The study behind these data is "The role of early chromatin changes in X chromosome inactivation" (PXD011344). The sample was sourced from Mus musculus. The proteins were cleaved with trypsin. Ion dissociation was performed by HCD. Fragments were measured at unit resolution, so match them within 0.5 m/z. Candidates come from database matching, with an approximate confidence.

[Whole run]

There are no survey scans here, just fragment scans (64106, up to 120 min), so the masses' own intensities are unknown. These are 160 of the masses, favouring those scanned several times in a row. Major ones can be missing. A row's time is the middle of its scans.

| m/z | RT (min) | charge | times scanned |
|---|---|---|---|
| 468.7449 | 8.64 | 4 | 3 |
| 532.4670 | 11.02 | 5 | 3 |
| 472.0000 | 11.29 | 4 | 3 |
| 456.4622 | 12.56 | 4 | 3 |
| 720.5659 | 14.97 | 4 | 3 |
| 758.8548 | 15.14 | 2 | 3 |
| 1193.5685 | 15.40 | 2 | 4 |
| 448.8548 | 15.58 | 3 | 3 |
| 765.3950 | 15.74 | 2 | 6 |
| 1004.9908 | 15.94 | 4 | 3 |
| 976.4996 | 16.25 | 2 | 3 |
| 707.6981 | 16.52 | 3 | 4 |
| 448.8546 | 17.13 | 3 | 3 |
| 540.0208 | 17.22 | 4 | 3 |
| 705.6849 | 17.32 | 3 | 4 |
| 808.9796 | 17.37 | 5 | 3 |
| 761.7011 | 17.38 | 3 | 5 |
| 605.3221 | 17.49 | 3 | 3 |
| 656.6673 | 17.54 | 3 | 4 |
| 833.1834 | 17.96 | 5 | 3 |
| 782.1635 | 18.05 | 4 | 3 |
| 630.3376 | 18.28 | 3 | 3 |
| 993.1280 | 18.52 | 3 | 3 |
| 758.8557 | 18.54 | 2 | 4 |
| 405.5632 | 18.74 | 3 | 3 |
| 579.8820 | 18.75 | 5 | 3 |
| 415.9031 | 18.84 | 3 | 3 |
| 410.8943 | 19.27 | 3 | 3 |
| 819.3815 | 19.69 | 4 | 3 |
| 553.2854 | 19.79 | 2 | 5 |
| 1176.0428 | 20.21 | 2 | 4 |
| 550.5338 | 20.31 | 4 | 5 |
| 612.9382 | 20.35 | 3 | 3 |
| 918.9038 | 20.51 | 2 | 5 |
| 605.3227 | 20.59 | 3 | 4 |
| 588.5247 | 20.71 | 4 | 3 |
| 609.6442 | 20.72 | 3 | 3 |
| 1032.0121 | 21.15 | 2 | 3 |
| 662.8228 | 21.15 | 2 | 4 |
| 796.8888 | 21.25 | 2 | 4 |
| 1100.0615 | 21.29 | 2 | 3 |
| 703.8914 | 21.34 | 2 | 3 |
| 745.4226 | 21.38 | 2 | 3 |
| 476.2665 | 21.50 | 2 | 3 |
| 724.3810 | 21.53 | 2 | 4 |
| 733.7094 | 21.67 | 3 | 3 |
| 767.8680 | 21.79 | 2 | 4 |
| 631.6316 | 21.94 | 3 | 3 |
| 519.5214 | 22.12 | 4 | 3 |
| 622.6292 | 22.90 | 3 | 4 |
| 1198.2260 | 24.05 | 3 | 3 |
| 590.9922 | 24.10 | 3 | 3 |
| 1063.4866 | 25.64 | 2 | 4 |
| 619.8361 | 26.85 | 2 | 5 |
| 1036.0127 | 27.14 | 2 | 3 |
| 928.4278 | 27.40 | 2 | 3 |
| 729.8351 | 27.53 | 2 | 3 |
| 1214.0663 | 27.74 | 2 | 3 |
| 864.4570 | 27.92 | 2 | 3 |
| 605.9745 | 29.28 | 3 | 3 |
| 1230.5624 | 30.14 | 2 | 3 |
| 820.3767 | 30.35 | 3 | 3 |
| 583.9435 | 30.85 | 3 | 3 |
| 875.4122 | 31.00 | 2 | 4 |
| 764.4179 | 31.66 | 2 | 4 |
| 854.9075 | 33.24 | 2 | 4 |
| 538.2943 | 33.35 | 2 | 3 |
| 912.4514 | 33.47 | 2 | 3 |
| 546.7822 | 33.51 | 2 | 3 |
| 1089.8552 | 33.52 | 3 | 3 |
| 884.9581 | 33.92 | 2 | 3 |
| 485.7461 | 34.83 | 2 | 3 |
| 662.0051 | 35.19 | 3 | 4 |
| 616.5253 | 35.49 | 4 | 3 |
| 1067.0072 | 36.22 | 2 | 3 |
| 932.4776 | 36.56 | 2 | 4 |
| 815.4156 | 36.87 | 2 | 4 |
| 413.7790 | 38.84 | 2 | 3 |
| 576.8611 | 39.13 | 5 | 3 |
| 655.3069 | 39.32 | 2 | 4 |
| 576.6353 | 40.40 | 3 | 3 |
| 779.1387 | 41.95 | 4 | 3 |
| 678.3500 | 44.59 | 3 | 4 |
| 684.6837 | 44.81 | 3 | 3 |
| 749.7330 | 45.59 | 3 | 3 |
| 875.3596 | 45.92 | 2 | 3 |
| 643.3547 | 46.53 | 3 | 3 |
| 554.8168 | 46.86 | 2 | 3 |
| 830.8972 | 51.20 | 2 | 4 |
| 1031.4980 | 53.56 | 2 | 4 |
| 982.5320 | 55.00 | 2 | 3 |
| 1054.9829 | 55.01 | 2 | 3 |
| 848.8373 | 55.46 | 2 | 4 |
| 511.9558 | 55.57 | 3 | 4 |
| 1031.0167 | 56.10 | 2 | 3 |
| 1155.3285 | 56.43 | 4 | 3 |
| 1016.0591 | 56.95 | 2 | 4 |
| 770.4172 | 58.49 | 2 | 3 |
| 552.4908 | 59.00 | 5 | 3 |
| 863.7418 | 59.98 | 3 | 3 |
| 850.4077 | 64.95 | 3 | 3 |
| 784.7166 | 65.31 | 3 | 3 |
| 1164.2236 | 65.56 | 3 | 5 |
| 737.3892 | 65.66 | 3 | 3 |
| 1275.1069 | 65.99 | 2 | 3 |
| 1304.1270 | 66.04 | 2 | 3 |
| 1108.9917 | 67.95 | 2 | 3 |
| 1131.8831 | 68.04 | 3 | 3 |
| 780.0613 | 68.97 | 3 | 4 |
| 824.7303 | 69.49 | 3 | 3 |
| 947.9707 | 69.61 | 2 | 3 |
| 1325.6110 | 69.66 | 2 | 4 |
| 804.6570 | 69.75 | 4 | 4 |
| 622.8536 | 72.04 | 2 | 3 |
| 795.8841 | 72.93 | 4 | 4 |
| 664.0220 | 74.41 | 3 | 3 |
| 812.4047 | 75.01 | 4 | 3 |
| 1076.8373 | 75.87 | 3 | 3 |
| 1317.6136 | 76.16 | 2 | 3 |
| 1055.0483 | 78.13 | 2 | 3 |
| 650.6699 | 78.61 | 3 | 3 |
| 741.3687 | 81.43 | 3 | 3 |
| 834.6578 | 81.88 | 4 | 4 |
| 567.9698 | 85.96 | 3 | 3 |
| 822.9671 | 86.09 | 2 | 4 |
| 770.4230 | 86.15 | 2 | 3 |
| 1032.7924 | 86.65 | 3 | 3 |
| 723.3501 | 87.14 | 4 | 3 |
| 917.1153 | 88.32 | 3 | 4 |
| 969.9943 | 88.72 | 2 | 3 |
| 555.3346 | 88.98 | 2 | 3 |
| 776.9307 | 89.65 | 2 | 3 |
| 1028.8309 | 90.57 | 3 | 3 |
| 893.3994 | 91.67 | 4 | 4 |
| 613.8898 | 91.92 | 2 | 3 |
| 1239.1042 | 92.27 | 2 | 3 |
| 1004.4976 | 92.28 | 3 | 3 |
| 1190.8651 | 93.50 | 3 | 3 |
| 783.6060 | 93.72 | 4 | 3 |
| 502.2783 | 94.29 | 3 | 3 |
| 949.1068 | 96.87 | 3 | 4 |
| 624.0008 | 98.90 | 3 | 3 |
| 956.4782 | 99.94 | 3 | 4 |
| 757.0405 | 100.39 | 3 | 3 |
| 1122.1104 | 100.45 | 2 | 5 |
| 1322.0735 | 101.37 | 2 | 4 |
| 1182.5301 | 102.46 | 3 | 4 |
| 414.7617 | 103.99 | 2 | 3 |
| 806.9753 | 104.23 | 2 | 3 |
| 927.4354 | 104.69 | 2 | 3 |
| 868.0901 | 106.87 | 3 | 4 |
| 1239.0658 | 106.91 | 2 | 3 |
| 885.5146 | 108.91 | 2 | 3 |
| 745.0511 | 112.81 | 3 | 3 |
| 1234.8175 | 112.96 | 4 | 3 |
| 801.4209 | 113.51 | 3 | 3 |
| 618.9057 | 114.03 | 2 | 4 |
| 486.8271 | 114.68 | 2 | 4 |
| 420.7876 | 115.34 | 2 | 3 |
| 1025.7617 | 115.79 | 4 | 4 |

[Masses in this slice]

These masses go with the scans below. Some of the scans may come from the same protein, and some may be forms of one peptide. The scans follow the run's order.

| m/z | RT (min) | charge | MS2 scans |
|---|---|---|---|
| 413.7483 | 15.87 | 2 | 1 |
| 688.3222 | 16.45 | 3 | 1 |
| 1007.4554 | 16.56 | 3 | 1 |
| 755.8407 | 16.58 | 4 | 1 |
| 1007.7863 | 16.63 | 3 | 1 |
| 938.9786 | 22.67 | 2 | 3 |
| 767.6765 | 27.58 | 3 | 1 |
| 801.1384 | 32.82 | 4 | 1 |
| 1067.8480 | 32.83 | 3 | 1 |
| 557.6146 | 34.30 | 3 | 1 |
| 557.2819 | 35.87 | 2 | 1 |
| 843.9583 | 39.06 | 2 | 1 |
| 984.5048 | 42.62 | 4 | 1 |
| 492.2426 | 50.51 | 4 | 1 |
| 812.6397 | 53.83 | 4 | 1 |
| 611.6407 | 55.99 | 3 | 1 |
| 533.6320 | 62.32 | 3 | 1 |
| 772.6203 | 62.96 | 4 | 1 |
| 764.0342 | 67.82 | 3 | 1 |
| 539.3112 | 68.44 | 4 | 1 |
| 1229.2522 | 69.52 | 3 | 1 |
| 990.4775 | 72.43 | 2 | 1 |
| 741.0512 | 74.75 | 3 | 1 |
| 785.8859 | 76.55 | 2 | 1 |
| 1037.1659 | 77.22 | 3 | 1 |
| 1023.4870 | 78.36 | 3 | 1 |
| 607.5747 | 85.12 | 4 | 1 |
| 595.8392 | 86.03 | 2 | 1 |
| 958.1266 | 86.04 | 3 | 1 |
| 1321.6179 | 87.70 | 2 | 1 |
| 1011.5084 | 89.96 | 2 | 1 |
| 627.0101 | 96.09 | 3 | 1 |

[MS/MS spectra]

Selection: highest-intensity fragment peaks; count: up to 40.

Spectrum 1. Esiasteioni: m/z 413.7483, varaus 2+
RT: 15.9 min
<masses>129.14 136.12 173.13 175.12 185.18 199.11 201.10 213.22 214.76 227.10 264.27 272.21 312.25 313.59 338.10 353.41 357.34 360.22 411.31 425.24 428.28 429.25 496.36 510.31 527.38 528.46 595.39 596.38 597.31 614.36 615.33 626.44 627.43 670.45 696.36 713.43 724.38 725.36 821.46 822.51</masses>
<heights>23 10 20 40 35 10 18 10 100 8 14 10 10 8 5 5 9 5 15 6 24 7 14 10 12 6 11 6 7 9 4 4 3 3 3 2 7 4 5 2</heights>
Proposed peptides:
1. TLPSRPR [more likely than not, 80%]
Source protein: Isoform 2 of Protein TANC2 (Tanc2, A2A690-2) (or a close relative), if the peptide is right
Annotated peaks:
ion	m/z
y1	175.12
y2	272.21
y3	428.28
b3	312.25
y3-NH3	411.31
y5-NH3	595.39
a5	527.38
y3 M+1	429.25
y5-NH3 M+1	596.38

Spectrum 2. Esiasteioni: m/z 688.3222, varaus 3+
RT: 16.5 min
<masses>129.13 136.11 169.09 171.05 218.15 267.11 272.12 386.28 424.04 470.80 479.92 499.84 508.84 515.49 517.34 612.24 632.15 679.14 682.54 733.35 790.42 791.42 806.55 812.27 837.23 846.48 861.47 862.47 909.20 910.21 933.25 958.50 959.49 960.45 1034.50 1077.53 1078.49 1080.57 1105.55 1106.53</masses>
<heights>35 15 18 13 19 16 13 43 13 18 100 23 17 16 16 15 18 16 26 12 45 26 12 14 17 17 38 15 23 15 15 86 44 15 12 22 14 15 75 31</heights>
Proposed peptides:
1. NMSEREVSTAPAGTDMPAAK [almost certain, 99%]
Source protein: Isoform 2 of Polycomb protein EED (Eed, Q921E6-2) (or a close relative)
Annotated peaks:
ion	m/z
y2	218.15
y4	386.28
y5	517.34
y7	733.35
y8	790.42
y9	861.47
y10	958.50
y10++	479.92
y11++	515.49
b7	846.48
b7++	424.04
b9	1034.50
b10	1105.55
y1-H2O	129.13
y3-NH3	272.12
y10-H2O++	470.80
parent-H2O+++	682.54
y8 M+1	791.42
y9 M+1	862.47
y10 M+1	959.49
b10 M+1	1106.53

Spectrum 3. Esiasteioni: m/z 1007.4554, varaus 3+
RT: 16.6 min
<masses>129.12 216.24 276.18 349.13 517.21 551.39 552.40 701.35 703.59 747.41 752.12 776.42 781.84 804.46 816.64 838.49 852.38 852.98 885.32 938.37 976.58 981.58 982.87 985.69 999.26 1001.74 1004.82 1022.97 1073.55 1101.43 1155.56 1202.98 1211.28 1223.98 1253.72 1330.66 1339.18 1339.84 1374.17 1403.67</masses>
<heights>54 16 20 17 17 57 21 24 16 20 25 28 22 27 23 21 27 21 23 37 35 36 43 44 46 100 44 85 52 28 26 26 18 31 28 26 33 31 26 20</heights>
Proposed peptides:
1. SKEGDTEETPEDSLTAGGDTGGREPVEEK [highly likely, 90%]
Source protein: General transcription factor 3C polypeptide 4 (Gtf3c4, Q8BMQ2)
Annotated peaks:
ion	m/z
y2	276.18
y10	1101.43
y10++	551.39
y13	1330.66
y14++	701.35
y15++	752.12
y17++	852.38
y20++	1022.97
b2	216.24
b5	517.21
b7	747.41
b13++	703.59
y1-H2O	129.12
parent-H2O+++	1001.74

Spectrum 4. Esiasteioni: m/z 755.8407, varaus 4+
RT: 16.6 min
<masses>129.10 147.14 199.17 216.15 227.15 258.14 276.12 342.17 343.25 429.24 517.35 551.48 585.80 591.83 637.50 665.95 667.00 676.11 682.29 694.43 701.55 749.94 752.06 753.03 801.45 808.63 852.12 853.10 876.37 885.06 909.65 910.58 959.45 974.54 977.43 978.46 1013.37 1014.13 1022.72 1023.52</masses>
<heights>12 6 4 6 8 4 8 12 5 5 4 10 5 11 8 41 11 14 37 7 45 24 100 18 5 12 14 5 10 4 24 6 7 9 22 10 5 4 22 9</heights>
Same neutral mass as scan 3, at another charge and at about the same time. Shared peaks include scan 3's b2, b5, y2, y10++, y14++, y15++, y17++ and y20++.
Proposed peptides:
1. SKEGDTEETPEDSLTAGGDTGGREPVEEK [almost certain, 99%]
Source protein: General transcription factor 3C polypeptide 4 (Gtf3c4, Q8BMQ2)
Annotated peaks:
ion	m/z
y1	147.14
y2	276.12
y10++	551.48
y12++	637.50
y13++	665.95
y14++	701.55
y15++	752.06
y16++	808.63
y17++	852.12
y18++	909.65
y20++	1022.72
y20+++	682.29
b2	216.15
b5	517.35
b8	876.37
b9	977.43
y1-H2O	129.10
y2-H2O	258.14
b2-NH3	199.17
b9-H2O	959.45
b9 M+1	978.46

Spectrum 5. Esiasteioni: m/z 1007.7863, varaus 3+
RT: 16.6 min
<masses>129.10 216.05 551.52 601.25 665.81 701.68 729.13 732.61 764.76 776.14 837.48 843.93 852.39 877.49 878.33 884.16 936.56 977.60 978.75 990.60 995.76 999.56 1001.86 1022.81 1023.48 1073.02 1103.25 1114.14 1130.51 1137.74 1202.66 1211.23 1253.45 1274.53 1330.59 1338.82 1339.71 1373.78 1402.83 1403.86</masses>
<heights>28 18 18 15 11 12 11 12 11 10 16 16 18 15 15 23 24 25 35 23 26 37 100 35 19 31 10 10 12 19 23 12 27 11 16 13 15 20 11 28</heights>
Proposed peptides:
1. SKEGDTEETPEDSLTAGGDTGGREPVEEK picked at isotope +1 [highly likely, 85%]
Source protein: General transcription factor 3C polypeptide 4 (Gtf3c4, Q8BMQ2)
Annotated peaks:
ion	m/z
y5	601.25
y10++	551.52
y13	1330.59
y13++	665.81
y14++	701.68
y17++	852.39
y20++	1022.81
y21++	1073.02
y22++	1137.74
y26++	1338.82
y28+++	978.75
b2	216.05
b9	977.60
y1-H2O	129.10
b7-H2O	729.13

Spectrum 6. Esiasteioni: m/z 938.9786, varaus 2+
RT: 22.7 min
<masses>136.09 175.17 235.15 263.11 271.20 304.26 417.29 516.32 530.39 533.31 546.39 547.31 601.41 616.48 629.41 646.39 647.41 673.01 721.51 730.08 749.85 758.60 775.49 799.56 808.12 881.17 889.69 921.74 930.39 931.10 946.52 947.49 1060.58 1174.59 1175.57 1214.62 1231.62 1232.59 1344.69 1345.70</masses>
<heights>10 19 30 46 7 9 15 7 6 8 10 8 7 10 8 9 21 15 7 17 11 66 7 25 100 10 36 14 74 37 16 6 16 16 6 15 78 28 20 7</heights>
Proposed peptides:
1. VYVGNLGNNGNKTELER [almost certain, 99%]
Source protein: Serine/arginine-rich splicing factor 3 (Srsf3, P84104)
Annotated peaks:
ion	m/z
y1	175.17
y2	304.26
y3	417.29
y4	546.39
y5	647.41
y6	775.49
y8	946.52
y9	1060.58
y10	1174.59
y11	1231.62
y11++	616.48
y12	1344.69
y12++	673.01
y13++	730.08
y14++	758.60
y15++	808.12
b2	263.11
b5	533.31
b6	646.39
y11-NH3	1214.62
b5-NH3	516.32
a2	235.15
y16++ or y7	889.69
parent-H2O++	930.39
imm. Y	136.09
y8 M+1	947.49
y10 M+1	1175.57
y11 M+1	1232.59
y12 M+1	1345.70

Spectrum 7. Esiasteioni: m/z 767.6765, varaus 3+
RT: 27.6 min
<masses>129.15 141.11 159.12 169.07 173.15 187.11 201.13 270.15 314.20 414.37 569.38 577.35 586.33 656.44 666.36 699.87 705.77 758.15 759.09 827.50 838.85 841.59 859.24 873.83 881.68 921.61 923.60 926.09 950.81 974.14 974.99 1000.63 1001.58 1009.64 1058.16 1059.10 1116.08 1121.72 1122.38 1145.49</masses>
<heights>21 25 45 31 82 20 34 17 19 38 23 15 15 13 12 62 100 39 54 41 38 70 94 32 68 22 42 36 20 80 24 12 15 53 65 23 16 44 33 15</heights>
Proposed peptides:
1. SVPATVDDDDDDNDPENRIAK [highly likely, 90%]
Source protein: Transcriptional regulator ATRX (Atrx, Q61687)
Annotated peaks:
ion	m/z
y7	827.50
y7++	414.37
y10++	586.33
y13++	759.09
y15++	873.83
y16++	923.60
y17++	974.14
y18++	1009.64
y19++	1058.16
y19+++	705.77
b2	187.11
y1-H2O	129.15
y3-NH3	314.20
y18-H2O++	1000.63
b2-H2O	169.07
a2	159.12

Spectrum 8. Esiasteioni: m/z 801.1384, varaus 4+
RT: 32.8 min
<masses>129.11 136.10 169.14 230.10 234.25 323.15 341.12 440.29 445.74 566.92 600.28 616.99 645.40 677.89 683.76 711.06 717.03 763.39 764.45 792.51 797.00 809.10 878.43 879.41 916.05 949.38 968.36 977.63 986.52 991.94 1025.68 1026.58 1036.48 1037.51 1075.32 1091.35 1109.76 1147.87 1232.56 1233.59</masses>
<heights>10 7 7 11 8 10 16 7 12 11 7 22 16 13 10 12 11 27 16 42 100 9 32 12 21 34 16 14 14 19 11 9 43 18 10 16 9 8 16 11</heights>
Proposed peptides:
1. QTQVNISHLEGYSKPEGTPVSADGSQEQSK [highly likely, 90%]
Source protein: Centrosome-associated protein ALMS1 (Alms1, Q8K4E0)
Annotated peaks:
ion	m/z
y2	234.25
y7	763.39
y8	878.43
y9	949.38
y10	1036.48
y12	1232.56
y12++	616.99
y16++	809.10
y21++	1091.35
y22++	1147.87
y26+++	916.05
b2	230.10
y1-H2O	129.11
b3-NH3	341.12
parent-H2O++++	797.00
imm. Y	136.10
y7 M+1	764.45
y8 M+1	879.41
y10 M+1	1037.51
y12 M+1	1233.59

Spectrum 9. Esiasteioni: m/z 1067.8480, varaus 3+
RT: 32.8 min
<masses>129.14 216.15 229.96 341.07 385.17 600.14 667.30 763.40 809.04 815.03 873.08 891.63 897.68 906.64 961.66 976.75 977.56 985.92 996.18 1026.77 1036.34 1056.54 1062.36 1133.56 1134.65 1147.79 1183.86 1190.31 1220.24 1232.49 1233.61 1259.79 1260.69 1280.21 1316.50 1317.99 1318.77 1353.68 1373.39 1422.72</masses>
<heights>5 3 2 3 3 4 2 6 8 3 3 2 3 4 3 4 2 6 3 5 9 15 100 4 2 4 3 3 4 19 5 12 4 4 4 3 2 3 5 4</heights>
The same neutral mass as scan 8, in a different charge state and at about the same time. Recurring here: that scan's b2, y7, y10, y12, y16++ and y22++.
Proposed peptides:
1. QTQVNISHLEGYSKPEGTPVSADGSQEQSK [highly likely, 90%]
Source protein: Centrosome-associated protein ALMS1 (Alms1, Q8K4E0)
Annotated peaks:
ion	m/z
y7	763.40
y10	1036.34
y12	1232.49
y16++	809.04
y17++	873.08
y22++	1147.79
y24++	1259.79
y27++	1422.72
b2	229.96
b16++	906.64
b23++	1220.24
y1-H2O	129.14
y2-H2O	216.15
b3-NH3	341.07
b10-NH3	1133.56
b12-NH3	1353.68
b10-NH3 M+1	1134.65
y12 M+1	1233.61

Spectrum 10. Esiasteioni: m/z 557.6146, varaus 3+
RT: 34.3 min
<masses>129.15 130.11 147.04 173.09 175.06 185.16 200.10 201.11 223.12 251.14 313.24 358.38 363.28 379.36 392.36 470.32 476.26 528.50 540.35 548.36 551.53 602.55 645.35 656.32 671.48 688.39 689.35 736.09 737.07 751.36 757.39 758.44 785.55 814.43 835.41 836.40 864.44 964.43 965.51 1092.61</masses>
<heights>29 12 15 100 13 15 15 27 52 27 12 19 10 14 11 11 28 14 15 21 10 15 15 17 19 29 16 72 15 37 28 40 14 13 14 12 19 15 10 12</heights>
Proposed peptides:
1. TVSYQKEFPDLSEK [almost certain, 99%]
Source protein: Centrosome-associated protein ALMS1 (Alms1, Q8K4E0)
Annotated peaks:
ion	m/z
y1	147.04
y3	363.28
y4	476.26
y6	688.39
y7	835.41
y8	964.43
y9	1092.61
y12++	736.09
y13++	785.55
b2	201.11
y1-H2O	129.15
a2	173.09
y8 M+1	965.51

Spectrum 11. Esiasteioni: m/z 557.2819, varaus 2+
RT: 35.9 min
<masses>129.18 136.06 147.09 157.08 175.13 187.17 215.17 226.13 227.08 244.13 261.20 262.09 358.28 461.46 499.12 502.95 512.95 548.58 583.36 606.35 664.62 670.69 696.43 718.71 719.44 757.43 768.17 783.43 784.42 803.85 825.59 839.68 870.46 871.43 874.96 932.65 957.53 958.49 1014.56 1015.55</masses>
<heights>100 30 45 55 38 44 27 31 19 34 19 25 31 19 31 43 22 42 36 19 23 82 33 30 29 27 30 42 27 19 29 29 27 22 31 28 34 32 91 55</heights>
Proposed peptides:
1. VGSSSISFAMK [almost certain, 99%]
Source protein: a variant or close relative of Centrosome-associated protein ALMS1 (Alms1, Q8K4E0)
Annotated peaks:
ion	m/z
y1	147.09
y5	583.36
y6	696.43
y7	783.43
y8	870.46
y9	957.53
y10	1014.56
b2	157.08
b3	244.13
y2-NH3	261.20
b3-H2O	226.13
a2	129.18
parent-H2O++	548.58
y7 M+1	784.42
y10 M+1	1015.55

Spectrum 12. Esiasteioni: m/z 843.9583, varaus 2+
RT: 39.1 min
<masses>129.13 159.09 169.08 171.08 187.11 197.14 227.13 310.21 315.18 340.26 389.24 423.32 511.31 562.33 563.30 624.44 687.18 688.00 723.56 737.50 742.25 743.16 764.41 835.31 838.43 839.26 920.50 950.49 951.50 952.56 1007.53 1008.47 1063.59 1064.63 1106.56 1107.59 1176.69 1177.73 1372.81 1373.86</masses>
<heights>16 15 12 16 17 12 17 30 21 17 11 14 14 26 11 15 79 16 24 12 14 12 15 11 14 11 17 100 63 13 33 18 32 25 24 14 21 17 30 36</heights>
Proposed peptides:
1. DAQPVLLPYKPSGSSK [highly likely, 90%]
Source protein: Centrosome-associated protein ALMS1 (Alms1, Q8K4E0)
Annotated peaks:
ion	m/z
y6	562.33
y9	950.49
y10	1063.59
y11	1176.69
y13	1372.81
y13++	687.18
b2	187.11
b3	315.18
b5	511.31
b6	624.44
b7	737.50
y1-H2O	129.13
b2-H2O	169.08
a2	159.09
parent-H2O++	835.31
y6 M+1	563.30
y9 M+1	951.50
y10 M+1	1064.63
y11 M+1	1177.73

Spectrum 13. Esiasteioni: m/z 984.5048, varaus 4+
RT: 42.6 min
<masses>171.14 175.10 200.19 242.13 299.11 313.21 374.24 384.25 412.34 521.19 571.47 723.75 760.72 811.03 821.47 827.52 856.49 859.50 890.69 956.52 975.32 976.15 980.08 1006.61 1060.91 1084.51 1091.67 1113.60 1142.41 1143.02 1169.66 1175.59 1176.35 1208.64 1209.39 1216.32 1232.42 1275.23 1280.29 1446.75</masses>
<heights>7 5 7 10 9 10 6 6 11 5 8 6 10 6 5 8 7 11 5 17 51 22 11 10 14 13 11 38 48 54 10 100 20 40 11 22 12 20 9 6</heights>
Proposed peptides:
1. IGAAVVSSAYSQEIKPGSFHQEELPDRHLNEEIRK [highly likely, 90%]
Source protein: Centrosome-associated protein ALMS1 (Alms1, Q8K4E0)
Annotated peaks:
ion	m/z
y12++	760.72
y20++	1216.32
y21++	1280.29
y26+++	1060.91
y27+++	1084.51
y28+++	1113.60
y29+++	1142.41
y30+++	1175.59
y32+++	1232.42
b2	171.14
b3	242.13
b4	313.21
b5	412.34
a5	384.25
b23++ or y31+++	1208.64
parent-H2O++++	980.08

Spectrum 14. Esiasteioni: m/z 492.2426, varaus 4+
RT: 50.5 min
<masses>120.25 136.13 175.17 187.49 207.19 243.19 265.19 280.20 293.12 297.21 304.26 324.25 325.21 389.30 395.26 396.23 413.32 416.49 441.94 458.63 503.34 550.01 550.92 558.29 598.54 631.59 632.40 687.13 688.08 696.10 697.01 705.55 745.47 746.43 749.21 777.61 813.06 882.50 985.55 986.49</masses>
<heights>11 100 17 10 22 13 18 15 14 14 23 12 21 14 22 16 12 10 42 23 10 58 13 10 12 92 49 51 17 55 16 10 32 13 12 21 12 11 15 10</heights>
Proposed peptides:
1. QNVAYEYLCHLEEAKR [almost certain, 99%]
Source protein: Ras GTPase-activating-like protein IQGAP1 (Iqgap1, Q9JKF1)
Annotated peaks:
ion	m/z
y1	175.17
y4	503.34
y6	745.47
y7	882.50
y7++	441.94
y8	985.55
y9++	550.01
y10++	631.59
y11++	696.10
y12++	777.61
y13++	813.06
b2	243.19
b4	413.32
b6	705.55
b3-H2O	324.25
b3-NH3	325.21
b4-H2O	395.26
b5-H2O	558.29
imm. Y	136.13
y6 M+1	746.43
y8 M+1	986.49

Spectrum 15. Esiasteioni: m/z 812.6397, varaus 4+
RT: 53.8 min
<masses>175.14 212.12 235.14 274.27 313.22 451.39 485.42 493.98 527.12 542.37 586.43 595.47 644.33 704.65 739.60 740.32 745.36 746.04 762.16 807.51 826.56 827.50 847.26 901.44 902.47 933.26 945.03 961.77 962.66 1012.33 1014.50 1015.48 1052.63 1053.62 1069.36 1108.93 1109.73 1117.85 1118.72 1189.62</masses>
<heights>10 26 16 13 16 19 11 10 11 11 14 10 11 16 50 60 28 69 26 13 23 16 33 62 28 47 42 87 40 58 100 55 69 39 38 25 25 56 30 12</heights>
Proposed peptides:
1. SSGFHQQELPNTGGDAVDAFHPEPVVQEVR [almost certain, 99%]
Source protein: Centrosome-associated protein ALMS1 (Alms1, Q8K4E0)
Annotated peaks:
ion	m/z
y2	274.27
y7	826.56
y9	1052.63
y9++	527.12
y10	1189.62
y10++	595.47
y12++	704.65
y13++	762.16
y15++	847.26
y17++	933.26
y18++	961.77
y19++	1012.33
y20++	1069.36
y21++	1117.85
b6	644.33
b8	901.44
b8++	451.39
b9	1014.50
y1 or b2	175.14
b8 M+1	902.47
b9 M+1	1015.48
y9 M+1	1053.62

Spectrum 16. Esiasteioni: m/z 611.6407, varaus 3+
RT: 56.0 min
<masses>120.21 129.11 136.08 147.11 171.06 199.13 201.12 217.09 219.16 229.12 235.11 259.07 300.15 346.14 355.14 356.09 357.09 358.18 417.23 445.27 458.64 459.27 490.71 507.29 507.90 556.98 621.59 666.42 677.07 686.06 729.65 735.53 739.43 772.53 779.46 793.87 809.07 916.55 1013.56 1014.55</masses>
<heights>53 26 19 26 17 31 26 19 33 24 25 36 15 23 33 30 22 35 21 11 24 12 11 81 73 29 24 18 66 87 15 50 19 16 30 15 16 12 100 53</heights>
Proposed peptides:
1. ESFVEEVPHIEYVQK [almost certain, 98%]
Source protein: Centrosome-associated protein ALMS1 (Alms1, Q8K4E0)
Annotated peaks:
ion	m/z
y1	147.11
y5	666.42
y6	779.46
y7	916.55
y7++	458.64
y8	1013.56
y8++	507.29
y9++	556.98
y10++	621.59
y11++	686.06
y12++	735.53
y12+++	490.71
y13++	809.07
b2	217.09
y1-H2O	129.11
b2-H2O	199.13
b3-H2O	346.14
b4-H2O	445.27
imm. F	120.21
imm. Y	136.08
y8 M+1	1014.55

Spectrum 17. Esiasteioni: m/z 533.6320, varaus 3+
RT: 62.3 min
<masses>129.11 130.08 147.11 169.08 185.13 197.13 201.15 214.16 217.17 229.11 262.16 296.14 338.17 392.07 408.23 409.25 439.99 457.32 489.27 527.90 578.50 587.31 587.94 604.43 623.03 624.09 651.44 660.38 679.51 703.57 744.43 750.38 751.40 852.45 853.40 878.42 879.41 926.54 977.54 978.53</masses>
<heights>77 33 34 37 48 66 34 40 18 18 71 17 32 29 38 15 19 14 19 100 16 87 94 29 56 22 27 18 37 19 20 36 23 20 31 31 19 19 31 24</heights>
Proposed peptides:
1. QILAPVVKEIMDDK [almost certain, 99%]
Source protein: Ras GTPase-activating-like protein IQGAP1 (Iqgap1, Q9JKF1)
Annotated peaks:
ion	m/z
y1	147.11
y2	262.16
y6	750.38
y7	878.42
y7++	439.99
y8	977.54
y8++	489.27
y10++	587.31
y10+++	392.07
y11++	623.03
y12++	679.51
y1-H2O	129.11
y10-H2O++	578.50
b3-NH3	338.17
b4-H2O	408.23
b6-H2O	604.43
b12-H2O++	660.38
a2	214.16
parent-H2O+++	527.90
y7 M+1	879.41

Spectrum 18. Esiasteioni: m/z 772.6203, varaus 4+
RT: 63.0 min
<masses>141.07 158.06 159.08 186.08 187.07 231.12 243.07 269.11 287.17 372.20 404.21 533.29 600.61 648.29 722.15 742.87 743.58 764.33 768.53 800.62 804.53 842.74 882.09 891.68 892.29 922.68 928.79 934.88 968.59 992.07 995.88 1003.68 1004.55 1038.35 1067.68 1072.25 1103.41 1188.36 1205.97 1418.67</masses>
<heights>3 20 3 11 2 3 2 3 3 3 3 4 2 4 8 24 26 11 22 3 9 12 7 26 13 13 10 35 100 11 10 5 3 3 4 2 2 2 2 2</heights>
Proposed peptides:
1. GYHGDRGSHPRPARFADQQHMDVGPAAR[Deamidated] [less likely, 30%]
2. GYHGDRGSHPRPARFADQQ[Deamidated]HMDVGPAAR [less likely, 5%]
Positional isomers that this scan does not fully resolve.
Source protein: Disks large-associated protein 3 (Dlgap3, Q6PFD5), if the peptide is right
Annotated peaks, assuming the first:
ion	m/z
y17++	934.88
b7	743.58
b7++	372.20
b16++	882.09
b19++	1067.68
y1-H2O	158.06
y24+++ or b24+++	891.68
parent-H2O++++	768.53

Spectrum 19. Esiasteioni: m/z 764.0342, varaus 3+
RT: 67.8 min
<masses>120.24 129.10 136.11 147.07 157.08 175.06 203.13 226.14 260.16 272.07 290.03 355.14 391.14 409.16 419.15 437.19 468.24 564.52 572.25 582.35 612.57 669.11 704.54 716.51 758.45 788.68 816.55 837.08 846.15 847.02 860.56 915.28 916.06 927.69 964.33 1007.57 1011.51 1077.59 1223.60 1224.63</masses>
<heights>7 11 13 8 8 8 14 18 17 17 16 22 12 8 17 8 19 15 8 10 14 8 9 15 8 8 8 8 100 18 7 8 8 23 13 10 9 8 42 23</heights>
Proposed peptides:
1. SDSFYPQELPDGHLTEVDLK [almost certain, 99%]
Source protein: Centrosome-associated protein ALMS1 (Alms1, Q8K4E0)
Annotated peaks:
ion	m/z
y1	147.07
y2	260.16
y6	704.54
y9	1011.51
y11	1223.60
y11++	612.57
y15++	846.15
y15+++	564.52
y16++	927.69
b2	203.13
b3	290.03
b4	437.19
y1-H2O	129.10
y15-H2O++	837.08
b3-H2O	272.07
b4-H2O	419.15
a2	175.06
a5	572.25
y12++ or b12++	669.11
imm. F	120.24
imm. Y	136.11
y11 M+1	1224.63

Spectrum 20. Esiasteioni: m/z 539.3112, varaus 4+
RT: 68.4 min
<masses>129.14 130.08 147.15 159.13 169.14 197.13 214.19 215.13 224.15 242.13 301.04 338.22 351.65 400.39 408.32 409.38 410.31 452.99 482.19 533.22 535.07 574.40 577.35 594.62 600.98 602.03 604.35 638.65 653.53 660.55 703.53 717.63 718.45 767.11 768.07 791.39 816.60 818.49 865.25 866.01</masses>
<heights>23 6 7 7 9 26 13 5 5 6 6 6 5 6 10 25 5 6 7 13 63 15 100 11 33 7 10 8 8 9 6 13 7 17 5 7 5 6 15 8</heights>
Relative to scan 17, this peptide measures about 555.34 Da heavier. Shared peaks include scan 17's y1. Shifted by that mass, divided by the ion's charge: scan 17's y7++ to 717.63 (y12++ here), y8++ to 767.11 (y13++ here), y10++ to 865.25 (y15++ here), y10+++ to 577.35 (y15+++ here).
Proposed peptides:
1. QILAPVVKEIMDDKSLNIK [almost certain, 99%]
Source protein: Ras GTPase-activating-like protein IQGAP1 (Iqgap1, Q9JKF1)
Annotated peaks:
ion	m/z
y1	147.15
y5	574.40
y11++	653.53
y12++	717.63
y13++	767.11
y14++	816.60
y15++	865.25
y15+++	577.35
y16+++	600.98
y17+++	638.65
b2	242.13
y1-H2O	129.14
b2-H2O	224.15
b3-NH3	338.22
b4-H2O	408.32
b6-H2O	604.35
b7-H2O	703.53
b12-H2O++	660.55
a2	214.19
y7++ or b4-NH3	409.38
parent-H2O++++	535.07

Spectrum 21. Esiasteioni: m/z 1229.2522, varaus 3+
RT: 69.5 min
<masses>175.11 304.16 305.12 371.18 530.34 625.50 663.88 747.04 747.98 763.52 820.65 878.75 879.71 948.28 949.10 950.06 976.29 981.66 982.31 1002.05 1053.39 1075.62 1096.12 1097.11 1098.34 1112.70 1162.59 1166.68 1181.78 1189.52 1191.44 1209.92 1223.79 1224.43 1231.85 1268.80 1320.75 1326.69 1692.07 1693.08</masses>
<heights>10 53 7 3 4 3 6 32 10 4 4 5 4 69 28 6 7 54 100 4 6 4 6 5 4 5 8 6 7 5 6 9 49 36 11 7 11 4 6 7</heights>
Proposed peptides:
1. [Acetyl]-SAAEEVDGLGVVRPHYGSVLDNERLTAEEMDER [about even, 60%]
Source protein: Ras GTPase-activating-like protein IQGAP1 (Iqgap1, Q9JKF1), if the peptide is right
Annotated peaks:
ion	m/z
y1	175.11
y2	304.16
y10++	625.50
y12++	747.04
y17++	982.31
y26+++	981.66
y29+++	1096.12
y31+++	1162.59
b5	530.34
b31++	1692.07
y9-H2O	1075.62
b23-H2O++	1209.92

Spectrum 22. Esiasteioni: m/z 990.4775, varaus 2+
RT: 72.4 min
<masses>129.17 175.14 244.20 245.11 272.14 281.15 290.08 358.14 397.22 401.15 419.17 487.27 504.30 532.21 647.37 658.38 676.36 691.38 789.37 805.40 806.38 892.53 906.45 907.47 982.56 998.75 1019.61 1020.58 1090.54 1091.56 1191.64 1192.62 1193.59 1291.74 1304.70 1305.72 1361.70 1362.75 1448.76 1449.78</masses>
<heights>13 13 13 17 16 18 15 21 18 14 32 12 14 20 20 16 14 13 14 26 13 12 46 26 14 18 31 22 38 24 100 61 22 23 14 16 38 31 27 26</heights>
Proposed peptides:
1. SSDELSGITALTSASYSYK [almost certain, 99%]
Source protein: Centrosome-associated protein ALMS1 (Alms1, Q8K4E0)
Annotated peaks:
ion	m/z
y3	397.22
y5	647.37
y7	805.40
y8	906.45
y9	1019.61
y10	1090.54
y11	1191.64
y12	1304.70
y13	1361.70
y14	1448.76
b2	175.14
b3	290.08
b4	419.17
b5	532.21
b7	676.36
b8	789.37
y1-H2O	129.17
b3-H2O	272.14
b4-H2O	401.15
b7-H2O	658.38
a5	504.30
a14	1305.72
y7 M+1	806.38
y8 M+1	907.47
y9 M+1	1020.58
y10 M+1	1091.56
y11 M+1	1192.62
y13 M+1	1362.75
y14 M+1	1449.78

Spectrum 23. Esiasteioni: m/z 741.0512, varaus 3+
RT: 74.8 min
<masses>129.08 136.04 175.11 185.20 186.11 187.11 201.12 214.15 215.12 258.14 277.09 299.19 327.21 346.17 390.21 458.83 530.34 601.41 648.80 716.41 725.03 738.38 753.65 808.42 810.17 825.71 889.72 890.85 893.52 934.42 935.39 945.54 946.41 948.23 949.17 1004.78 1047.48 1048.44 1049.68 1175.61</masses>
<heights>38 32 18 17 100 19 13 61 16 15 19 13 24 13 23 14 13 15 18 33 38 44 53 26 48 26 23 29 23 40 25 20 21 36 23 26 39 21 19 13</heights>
Proposed peptides:
1. NVIFEIGPTEEVGDFEVKAK [highly likely, 90%]
Source protein: Ras GTPase-activating-like protein IQGAP1 (Iqgap1, Q9JKF1)
Annotated peaks:
ion	m/z
y3	346.17
y8	893.52
y13++	725.03
y14++	753.65
y15++	810.17
y17++	948.23
y18++	1004.78
b2	214.15
b3	327.21
b6	716.41
y1-H2O	129.08
y2-NH3	201.12
a2	186.11
a3	299.19

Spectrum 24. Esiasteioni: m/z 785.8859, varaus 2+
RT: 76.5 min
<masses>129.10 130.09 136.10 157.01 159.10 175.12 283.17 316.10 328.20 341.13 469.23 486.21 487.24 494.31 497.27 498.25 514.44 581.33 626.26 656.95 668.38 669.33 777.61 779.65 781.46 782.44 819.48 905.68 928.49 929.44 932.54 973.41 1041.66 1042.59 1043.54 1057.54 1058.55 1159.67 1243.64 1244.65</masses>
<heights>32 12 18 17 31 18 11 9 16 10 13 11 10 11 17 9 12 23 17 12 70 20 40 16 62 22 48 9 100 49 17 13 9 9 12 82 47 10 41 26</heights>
Proposed peptides:
1. GVGNWEFISSATFR [almost certain, 99%]
Source protein: Centrosome-associated protein ALMS1 (Alms1, Q8K4E0)
Annotated peaks:
ion	m/z
y1	175.12
y4	494.31
y5	581.33
y6	668.38
y7	781.46
y8	928.49
y9	1057.54
y10	1243.64
b2	157.01
b4	328.20
b5	514.44
b5-NH3	497.27
b6-NH3	626.26
b9-NH3	973.41
a2	129.10
a5	486.21
imm. W	159.10
y6 M+1	669.33
y7 M+1	782.44
y8 M+1	929.44
y9 M+1	1058.55
y10 M+1	1244.65

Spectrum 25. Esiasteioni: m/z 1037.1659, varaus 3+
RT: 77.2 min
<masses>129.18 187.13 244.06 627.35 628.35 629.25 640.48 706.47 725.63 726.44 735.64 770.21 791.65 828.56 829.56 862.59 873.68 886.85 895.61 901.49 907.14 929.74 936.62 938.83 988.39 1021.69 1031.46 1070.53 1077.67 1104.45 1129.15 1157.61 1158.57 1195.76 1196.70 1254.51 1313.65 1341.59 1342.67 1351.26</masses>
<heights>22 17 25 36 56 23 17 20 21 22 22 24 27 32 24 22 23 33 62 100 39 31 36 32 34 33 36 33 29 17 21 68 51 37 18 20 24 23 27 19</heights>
Proposed peptides: no peptide assigned

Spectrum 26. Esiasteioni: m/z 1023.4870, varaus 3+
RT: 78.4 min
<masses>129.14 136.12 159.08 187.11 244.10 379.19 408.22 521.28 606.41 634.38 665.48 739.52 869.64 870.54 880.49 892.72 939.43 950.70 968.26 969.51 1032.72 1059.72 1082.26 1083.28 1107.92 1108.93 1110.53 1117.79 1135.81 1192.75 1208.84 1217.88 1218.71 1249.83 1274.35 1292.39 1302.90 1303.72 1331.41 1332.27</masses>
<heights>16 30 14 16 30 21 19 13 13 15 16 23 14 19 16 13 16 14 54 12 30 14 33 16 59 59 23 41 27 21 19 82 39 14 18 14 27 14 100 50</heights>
Proposed peptides: no peptide assigned

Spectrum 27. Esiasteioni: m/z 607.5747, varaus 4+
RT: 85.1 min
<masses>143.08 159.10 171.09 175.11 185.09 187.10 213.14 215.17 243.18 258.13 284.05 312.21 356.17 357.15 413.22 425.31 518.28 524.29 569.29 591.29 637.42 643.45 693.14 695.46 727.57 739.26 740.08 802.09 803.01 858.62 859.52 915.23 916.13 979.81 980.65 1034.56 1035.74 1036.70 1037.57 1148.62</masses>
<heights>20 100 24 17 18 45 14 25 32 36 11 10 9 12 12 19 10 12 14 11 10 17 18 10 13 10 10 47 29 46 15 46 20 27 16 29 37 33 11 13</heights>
Proposed peptides:
1. SVAVLELICDVHNPGQDLVIHR [almost certain, 99%]
Source protein: General transcription factor 3C polypeptide 4 (Gtf3c4, Q8BMQ2)
Annotated peaks:
ion	m/z
y1	175.11
y2	312.21
y3	425.31
y3++	213.14
y4	524.29
y5	637.42
y9	1034.56
y10	1148.62
y11++	643.45
y12++	693.14
y14++	802.09
y15++	858.62
y16++	915.23
y17++	979.81
y18++	1035.74
b2	187.10
b3	258.13
b4	357.15
b8++	413.22
a2	159.10

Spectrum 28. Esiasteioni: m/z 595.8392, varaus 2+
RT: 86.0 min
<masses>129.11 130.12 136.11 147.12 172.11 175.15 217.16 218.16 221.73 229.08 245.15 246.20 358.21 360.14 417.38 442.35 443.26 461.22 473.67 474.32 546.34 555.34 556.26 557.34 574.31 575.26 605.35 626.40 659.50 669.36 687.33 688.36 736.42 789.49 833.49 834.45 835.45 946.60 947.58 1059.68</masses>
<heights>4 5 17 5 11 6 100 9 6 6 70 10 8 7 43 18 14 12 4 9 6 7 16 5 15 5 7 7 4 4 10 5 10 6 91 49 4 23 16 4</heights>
Proposed peptides:
1. MIIPMMTIIK [almost certain, 99%]
Source protein: Centrosome-associated protein ALMS1 (Alms1, Q8K4E0)
Annotated peaks:
ion	m/z
y1	147.12
y4	474.32
y5	605.35
y6	736.42
y7	833.49
y7++	417.38
y8	946.60
y9	1059.68
b2	245.15
b3	358.21
y1-H2O	129.11
y1-NH3	130.12
a2	217.16
y7 M+1	834.45
y8 M+1	947.58

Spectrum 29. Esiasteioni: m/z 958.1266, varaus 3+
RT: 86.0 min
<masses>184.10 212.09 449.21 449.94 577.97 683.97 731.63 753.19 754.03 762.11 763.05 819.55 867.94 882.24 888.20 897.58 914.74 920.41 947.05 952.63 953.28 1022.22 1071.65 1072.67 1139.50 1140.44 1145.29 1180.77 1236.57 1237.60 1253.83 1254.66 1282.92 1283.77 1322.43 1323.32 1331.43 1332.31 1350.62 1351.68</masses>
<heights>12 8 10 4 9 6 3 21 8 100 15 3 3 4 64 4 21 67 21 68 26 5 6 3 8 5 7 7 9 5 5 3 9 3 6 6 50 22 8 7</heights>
Proposed peptides:
1. NPPGFAFVEFEDPRDAADAVRELD[Dehydrated]GR [less likely, 20%]
2. NPPGFAFVEFEDPRDAADAVRE[Dehydrated]LDGR [less likely, 15%]
Positional isomers that this scan does not fully resolve.
Source protein: Serine/arginine-rich splicing factor 3 (Srsf3, P84104), if the peptide is right
Annotated peaks, assuming the first:
ion	m/z
y8	897.58
y8++	449.21
y11++	577.97
y14++	762.11
y15++	819.55
y18++	1022.22
y19++	1071.65
y20++	1145.29
y21++	1180.77
y23++	1282.92
y24++	1331.43
y24+++	888.20
y25+++	920.41
b2	212.09
b12	1350.62
a2	184.10
y14-H2O++ or y14-NH3++	753.19
b12 M+1	1351.68

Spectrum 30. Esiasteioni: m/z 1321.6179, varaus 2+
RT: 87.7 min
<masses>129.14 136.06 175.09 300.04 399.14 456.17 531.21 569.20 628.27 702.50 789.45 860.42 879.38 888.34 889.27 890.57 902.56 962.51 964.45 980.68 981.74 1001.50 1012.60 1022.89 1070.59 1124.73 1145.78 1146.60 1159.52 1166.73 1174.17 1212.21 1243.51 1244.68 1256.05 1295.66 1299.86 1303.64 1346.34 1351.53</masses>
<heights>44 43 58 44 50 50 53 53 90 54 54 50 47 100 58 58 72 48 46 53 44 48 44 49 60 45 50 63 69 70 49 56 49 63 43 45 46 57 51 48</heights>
Proposed peptides:
1. SPDVGLYGVIPECGETYQSDLAEAK picked at isotope +1 [about even, 60%]
2. SPDVGLYGVIPECGETYQ[Deamidated]SDLAEAK [less likely, 10%]
Deamidation and a 13C precursor both add about 1 Da.
Source protein: Ras GTPase-activating-like protein IQGAP1 (Iqgap1, Q9JKF1), if the peptide is right
Annotated peaks, assuming the first:
ion	m/z
y5	531.21
b3	300.04
b4	399.14
b5	456.17
b6	569.20
b8	789.45
b9	888.34
b10	1001.50
y1-H2O	129.14
a9	860.42
imm. Y	136.06
b9 M+1	889.27

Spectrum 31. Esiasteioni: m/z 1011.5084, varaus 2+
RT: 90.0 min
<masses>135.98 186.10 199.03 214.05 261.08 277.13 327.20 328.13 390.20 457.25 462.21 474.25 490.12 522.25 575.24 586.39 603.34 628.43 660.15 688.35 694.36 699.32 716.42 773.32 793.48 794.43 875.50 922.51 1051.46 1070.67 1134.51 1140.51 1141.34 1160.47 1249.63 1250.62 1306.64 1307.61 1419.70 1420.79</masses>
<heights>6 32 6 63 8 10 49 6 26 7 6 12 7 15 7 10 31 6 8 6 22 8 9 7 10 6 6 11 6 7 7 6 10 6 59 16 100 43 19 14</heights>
Relative to scan 23, this peptide measures about 199.13 Da lighter. Shared peaks include scan 23's b2, b3 and b6. Shifted by that mass: scan 23's y8 to 694.36 (y6 here).
Proposed peptides:
1. NVIFEIGPTEEVGDFEVK [almost certain, 99%]
Source protein: Ras GTPase-activating-like protein IQGAP1 (Iqgap1, Q9JKF1)
Annotated peaks:
ion	m/z
y4	522.25
y6	694.36
y7	793.48
y8	922.51
y9	1051.46
y11	1249.63
y12	1306.64
y13	1419.70
b2	214.05
b3	327.20
b4	474.25
b5	603.34
b6	716.42
b7	773.32
y10-H2O	1134.51
b4-NH3	457.25
b5-NH3	586.39
b6-NH3	699.32
a2	186.10
a5	575.24
a6	688.35
y7 M+1	794.43
y11 M+1	1250.62
y12 M+1	1307.61
y13 M+1	1420.79

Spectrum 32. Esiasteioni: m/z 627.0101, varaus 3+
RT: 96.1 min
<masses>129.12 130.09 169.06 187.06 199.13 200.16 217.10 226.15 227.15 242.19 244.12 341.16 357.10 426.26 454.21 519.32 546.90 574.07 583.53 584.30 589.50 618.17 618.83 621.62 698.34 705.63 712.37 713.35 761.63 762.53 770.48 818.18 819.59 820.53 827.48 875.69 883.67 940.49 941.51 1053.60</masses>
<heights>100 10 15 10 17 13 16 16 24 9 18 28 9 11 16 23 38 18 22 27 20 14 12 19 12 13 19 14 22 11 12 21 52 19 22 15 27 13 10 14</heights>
Proposed peptides:
1. ANREIQDQITITGYKK picked at isotope +1 [less likely, 30%]
Annotated peaks:
ion	m/z
b5	584.30
b6	712.37
b7	827.48
y1-H2O	129.12
b2-NH3	169.06
b4-NH3	454.21

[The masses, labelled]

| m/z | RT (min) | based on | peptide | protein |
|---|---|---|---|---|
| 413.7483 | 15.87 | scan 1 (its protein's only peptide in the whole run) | TLPSRPR (uncertain) | Tanc2 (or a close relative), if the peptide is right (rests on one peptide) |
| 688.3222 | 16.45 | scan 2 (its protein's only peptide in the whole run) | NMSEREVSTAPAGTDMPAAK | Eed (or a close relative) (rests on one peptide) |
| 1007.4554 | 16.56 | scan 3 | SKEGDTEETPEDSLTAGGDTGGREPVEEK | Gtf3c4 |
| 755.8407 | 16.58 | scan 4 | SKEGDTEETPEDSLTAGGDTGGREPVEEK | Gtf3c4 |
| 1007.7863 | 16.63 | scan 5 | SKEGDTEETPEDSLTAGGDTGGREPVEEK picked at isotope +1 | Gtf3c4 |
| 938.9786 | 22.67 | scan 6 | VYVGNLGNNGNKTELER | Srsf3 |
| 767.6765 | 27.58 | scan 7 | SVPATVDDDDDDNDPENRIAK | Atrx |
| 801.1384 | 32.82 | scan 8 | QTQVNISHLEGYSKPEGTPVSADGSQEQSK | Alms1 |
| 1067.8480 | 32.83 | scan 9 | QTQVNISHLEGYSKPEGTPVSADGSQEQSK | Alms1 |
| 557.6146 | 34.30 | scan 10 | TVSYQKEFPDLSEK | Alms1 |
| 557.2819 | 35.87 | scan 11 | VGSSSISFAMK | a variant or close relative of Alms1 |
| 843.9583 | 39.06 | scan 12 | DAQPVLLPYKPSGSSK | Alms1 |
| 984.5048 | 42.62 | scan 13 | IGAAVVSSAYSQEIKPGSFHQEELPDRHLNEEIRK | Alms1 |
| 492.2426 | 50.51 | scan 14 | QNVAYEYLCHLEEAKR | Iqgap1 |
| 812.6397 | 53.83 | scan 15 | SSGFHQQELPNTGGDAVDAFHPEPVVQEVR | Alms1 |
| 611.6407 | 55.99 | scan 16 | ESFVEEVPHIEYVQK | Alms1 |
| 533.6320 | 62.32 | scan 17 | QILAPVVKEIMDDK | Iqgap1 |
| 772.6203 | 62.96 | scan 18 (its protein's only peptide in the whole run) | GYHGDRGSHPRPARFADQQHMDVGPAAR[Deamidated] (only a guess) | Dlgap3, if the peptide is right (rests on one peptide) |
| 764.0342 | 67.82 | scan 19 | SDSFYPQELPDGHLTEVDLK | Alms1 |
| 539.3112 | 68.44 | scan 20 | QILAPVVKEIMDDKSLNIK | Iqgap1 |
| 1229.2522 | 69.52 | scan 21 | [Acetyl]-SAAEEVDGLGVVRPHYGSVLDNERLTAEEMDER (uncertain) | Iqgap1, if the peptide is right |
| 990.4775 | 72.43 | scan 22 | SSDELSGITALTSASYSYK | Alms1 |
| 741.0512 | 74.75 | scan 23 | NVIFEIGPTEEVGDFEVKAK | Iqgap1 |
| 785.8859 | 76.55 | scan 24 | GVGNWEFISSATFR | Alms1 |
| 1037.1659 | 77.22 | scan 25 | unlabelled | - |
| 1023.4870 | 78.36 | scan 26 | unlabelled | - |
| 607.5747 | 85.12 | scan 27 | SVAVLELICDVHNPGQDLVIHR | Gtf3c4 |
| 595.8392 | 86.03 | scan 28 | MIIPMMTIIK | Alms1 |
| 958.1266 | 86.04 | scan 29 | NPPGFAFVEFEDPRDAADAVRELD[Dehydrated]GR (only a guess) | Srsf3, if the peptide is right |
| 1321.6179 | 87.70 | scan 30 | SPDVGLYGVIPECGETYQSDLAEAK picked at isotope +1 (uncertain) | Iqgap1, if the peptide is right |
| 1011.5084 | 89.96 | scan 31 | NVIFEIGPTEEVGDFEVK | Iqgap1 |
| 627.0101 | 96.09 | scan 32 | ANREIQDQITITGYKK picked at isotope +1 (only a guess) | - |

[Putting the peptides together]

- Scans 3, 4, 5 and 27: 2 peptides of General transcription factor 3C polypeptide 4 (Gtf3c4, Q8BMQ2). These scans cover residues 81-102 and 635-663 of its 817 residues.
- Scans 8, 9, 10, 11, 12, 13, 15, 16, 19, 22, 24 and 28: 11 peptides of Centrosome-associated protein ALMS1 (Alms1, Q8K4E0) or of its close relatives.
- Scans 14, 17, 20, 23 and 31: 5 peptides of Ras GTPase-activating-like protein IQGAP1 (Iqgap1, Q9JKF1). These scans cover residues 37-52, 1070-1088 and 1587-1606 of its 1657 residues. Scans 21 and 30 may belong here too.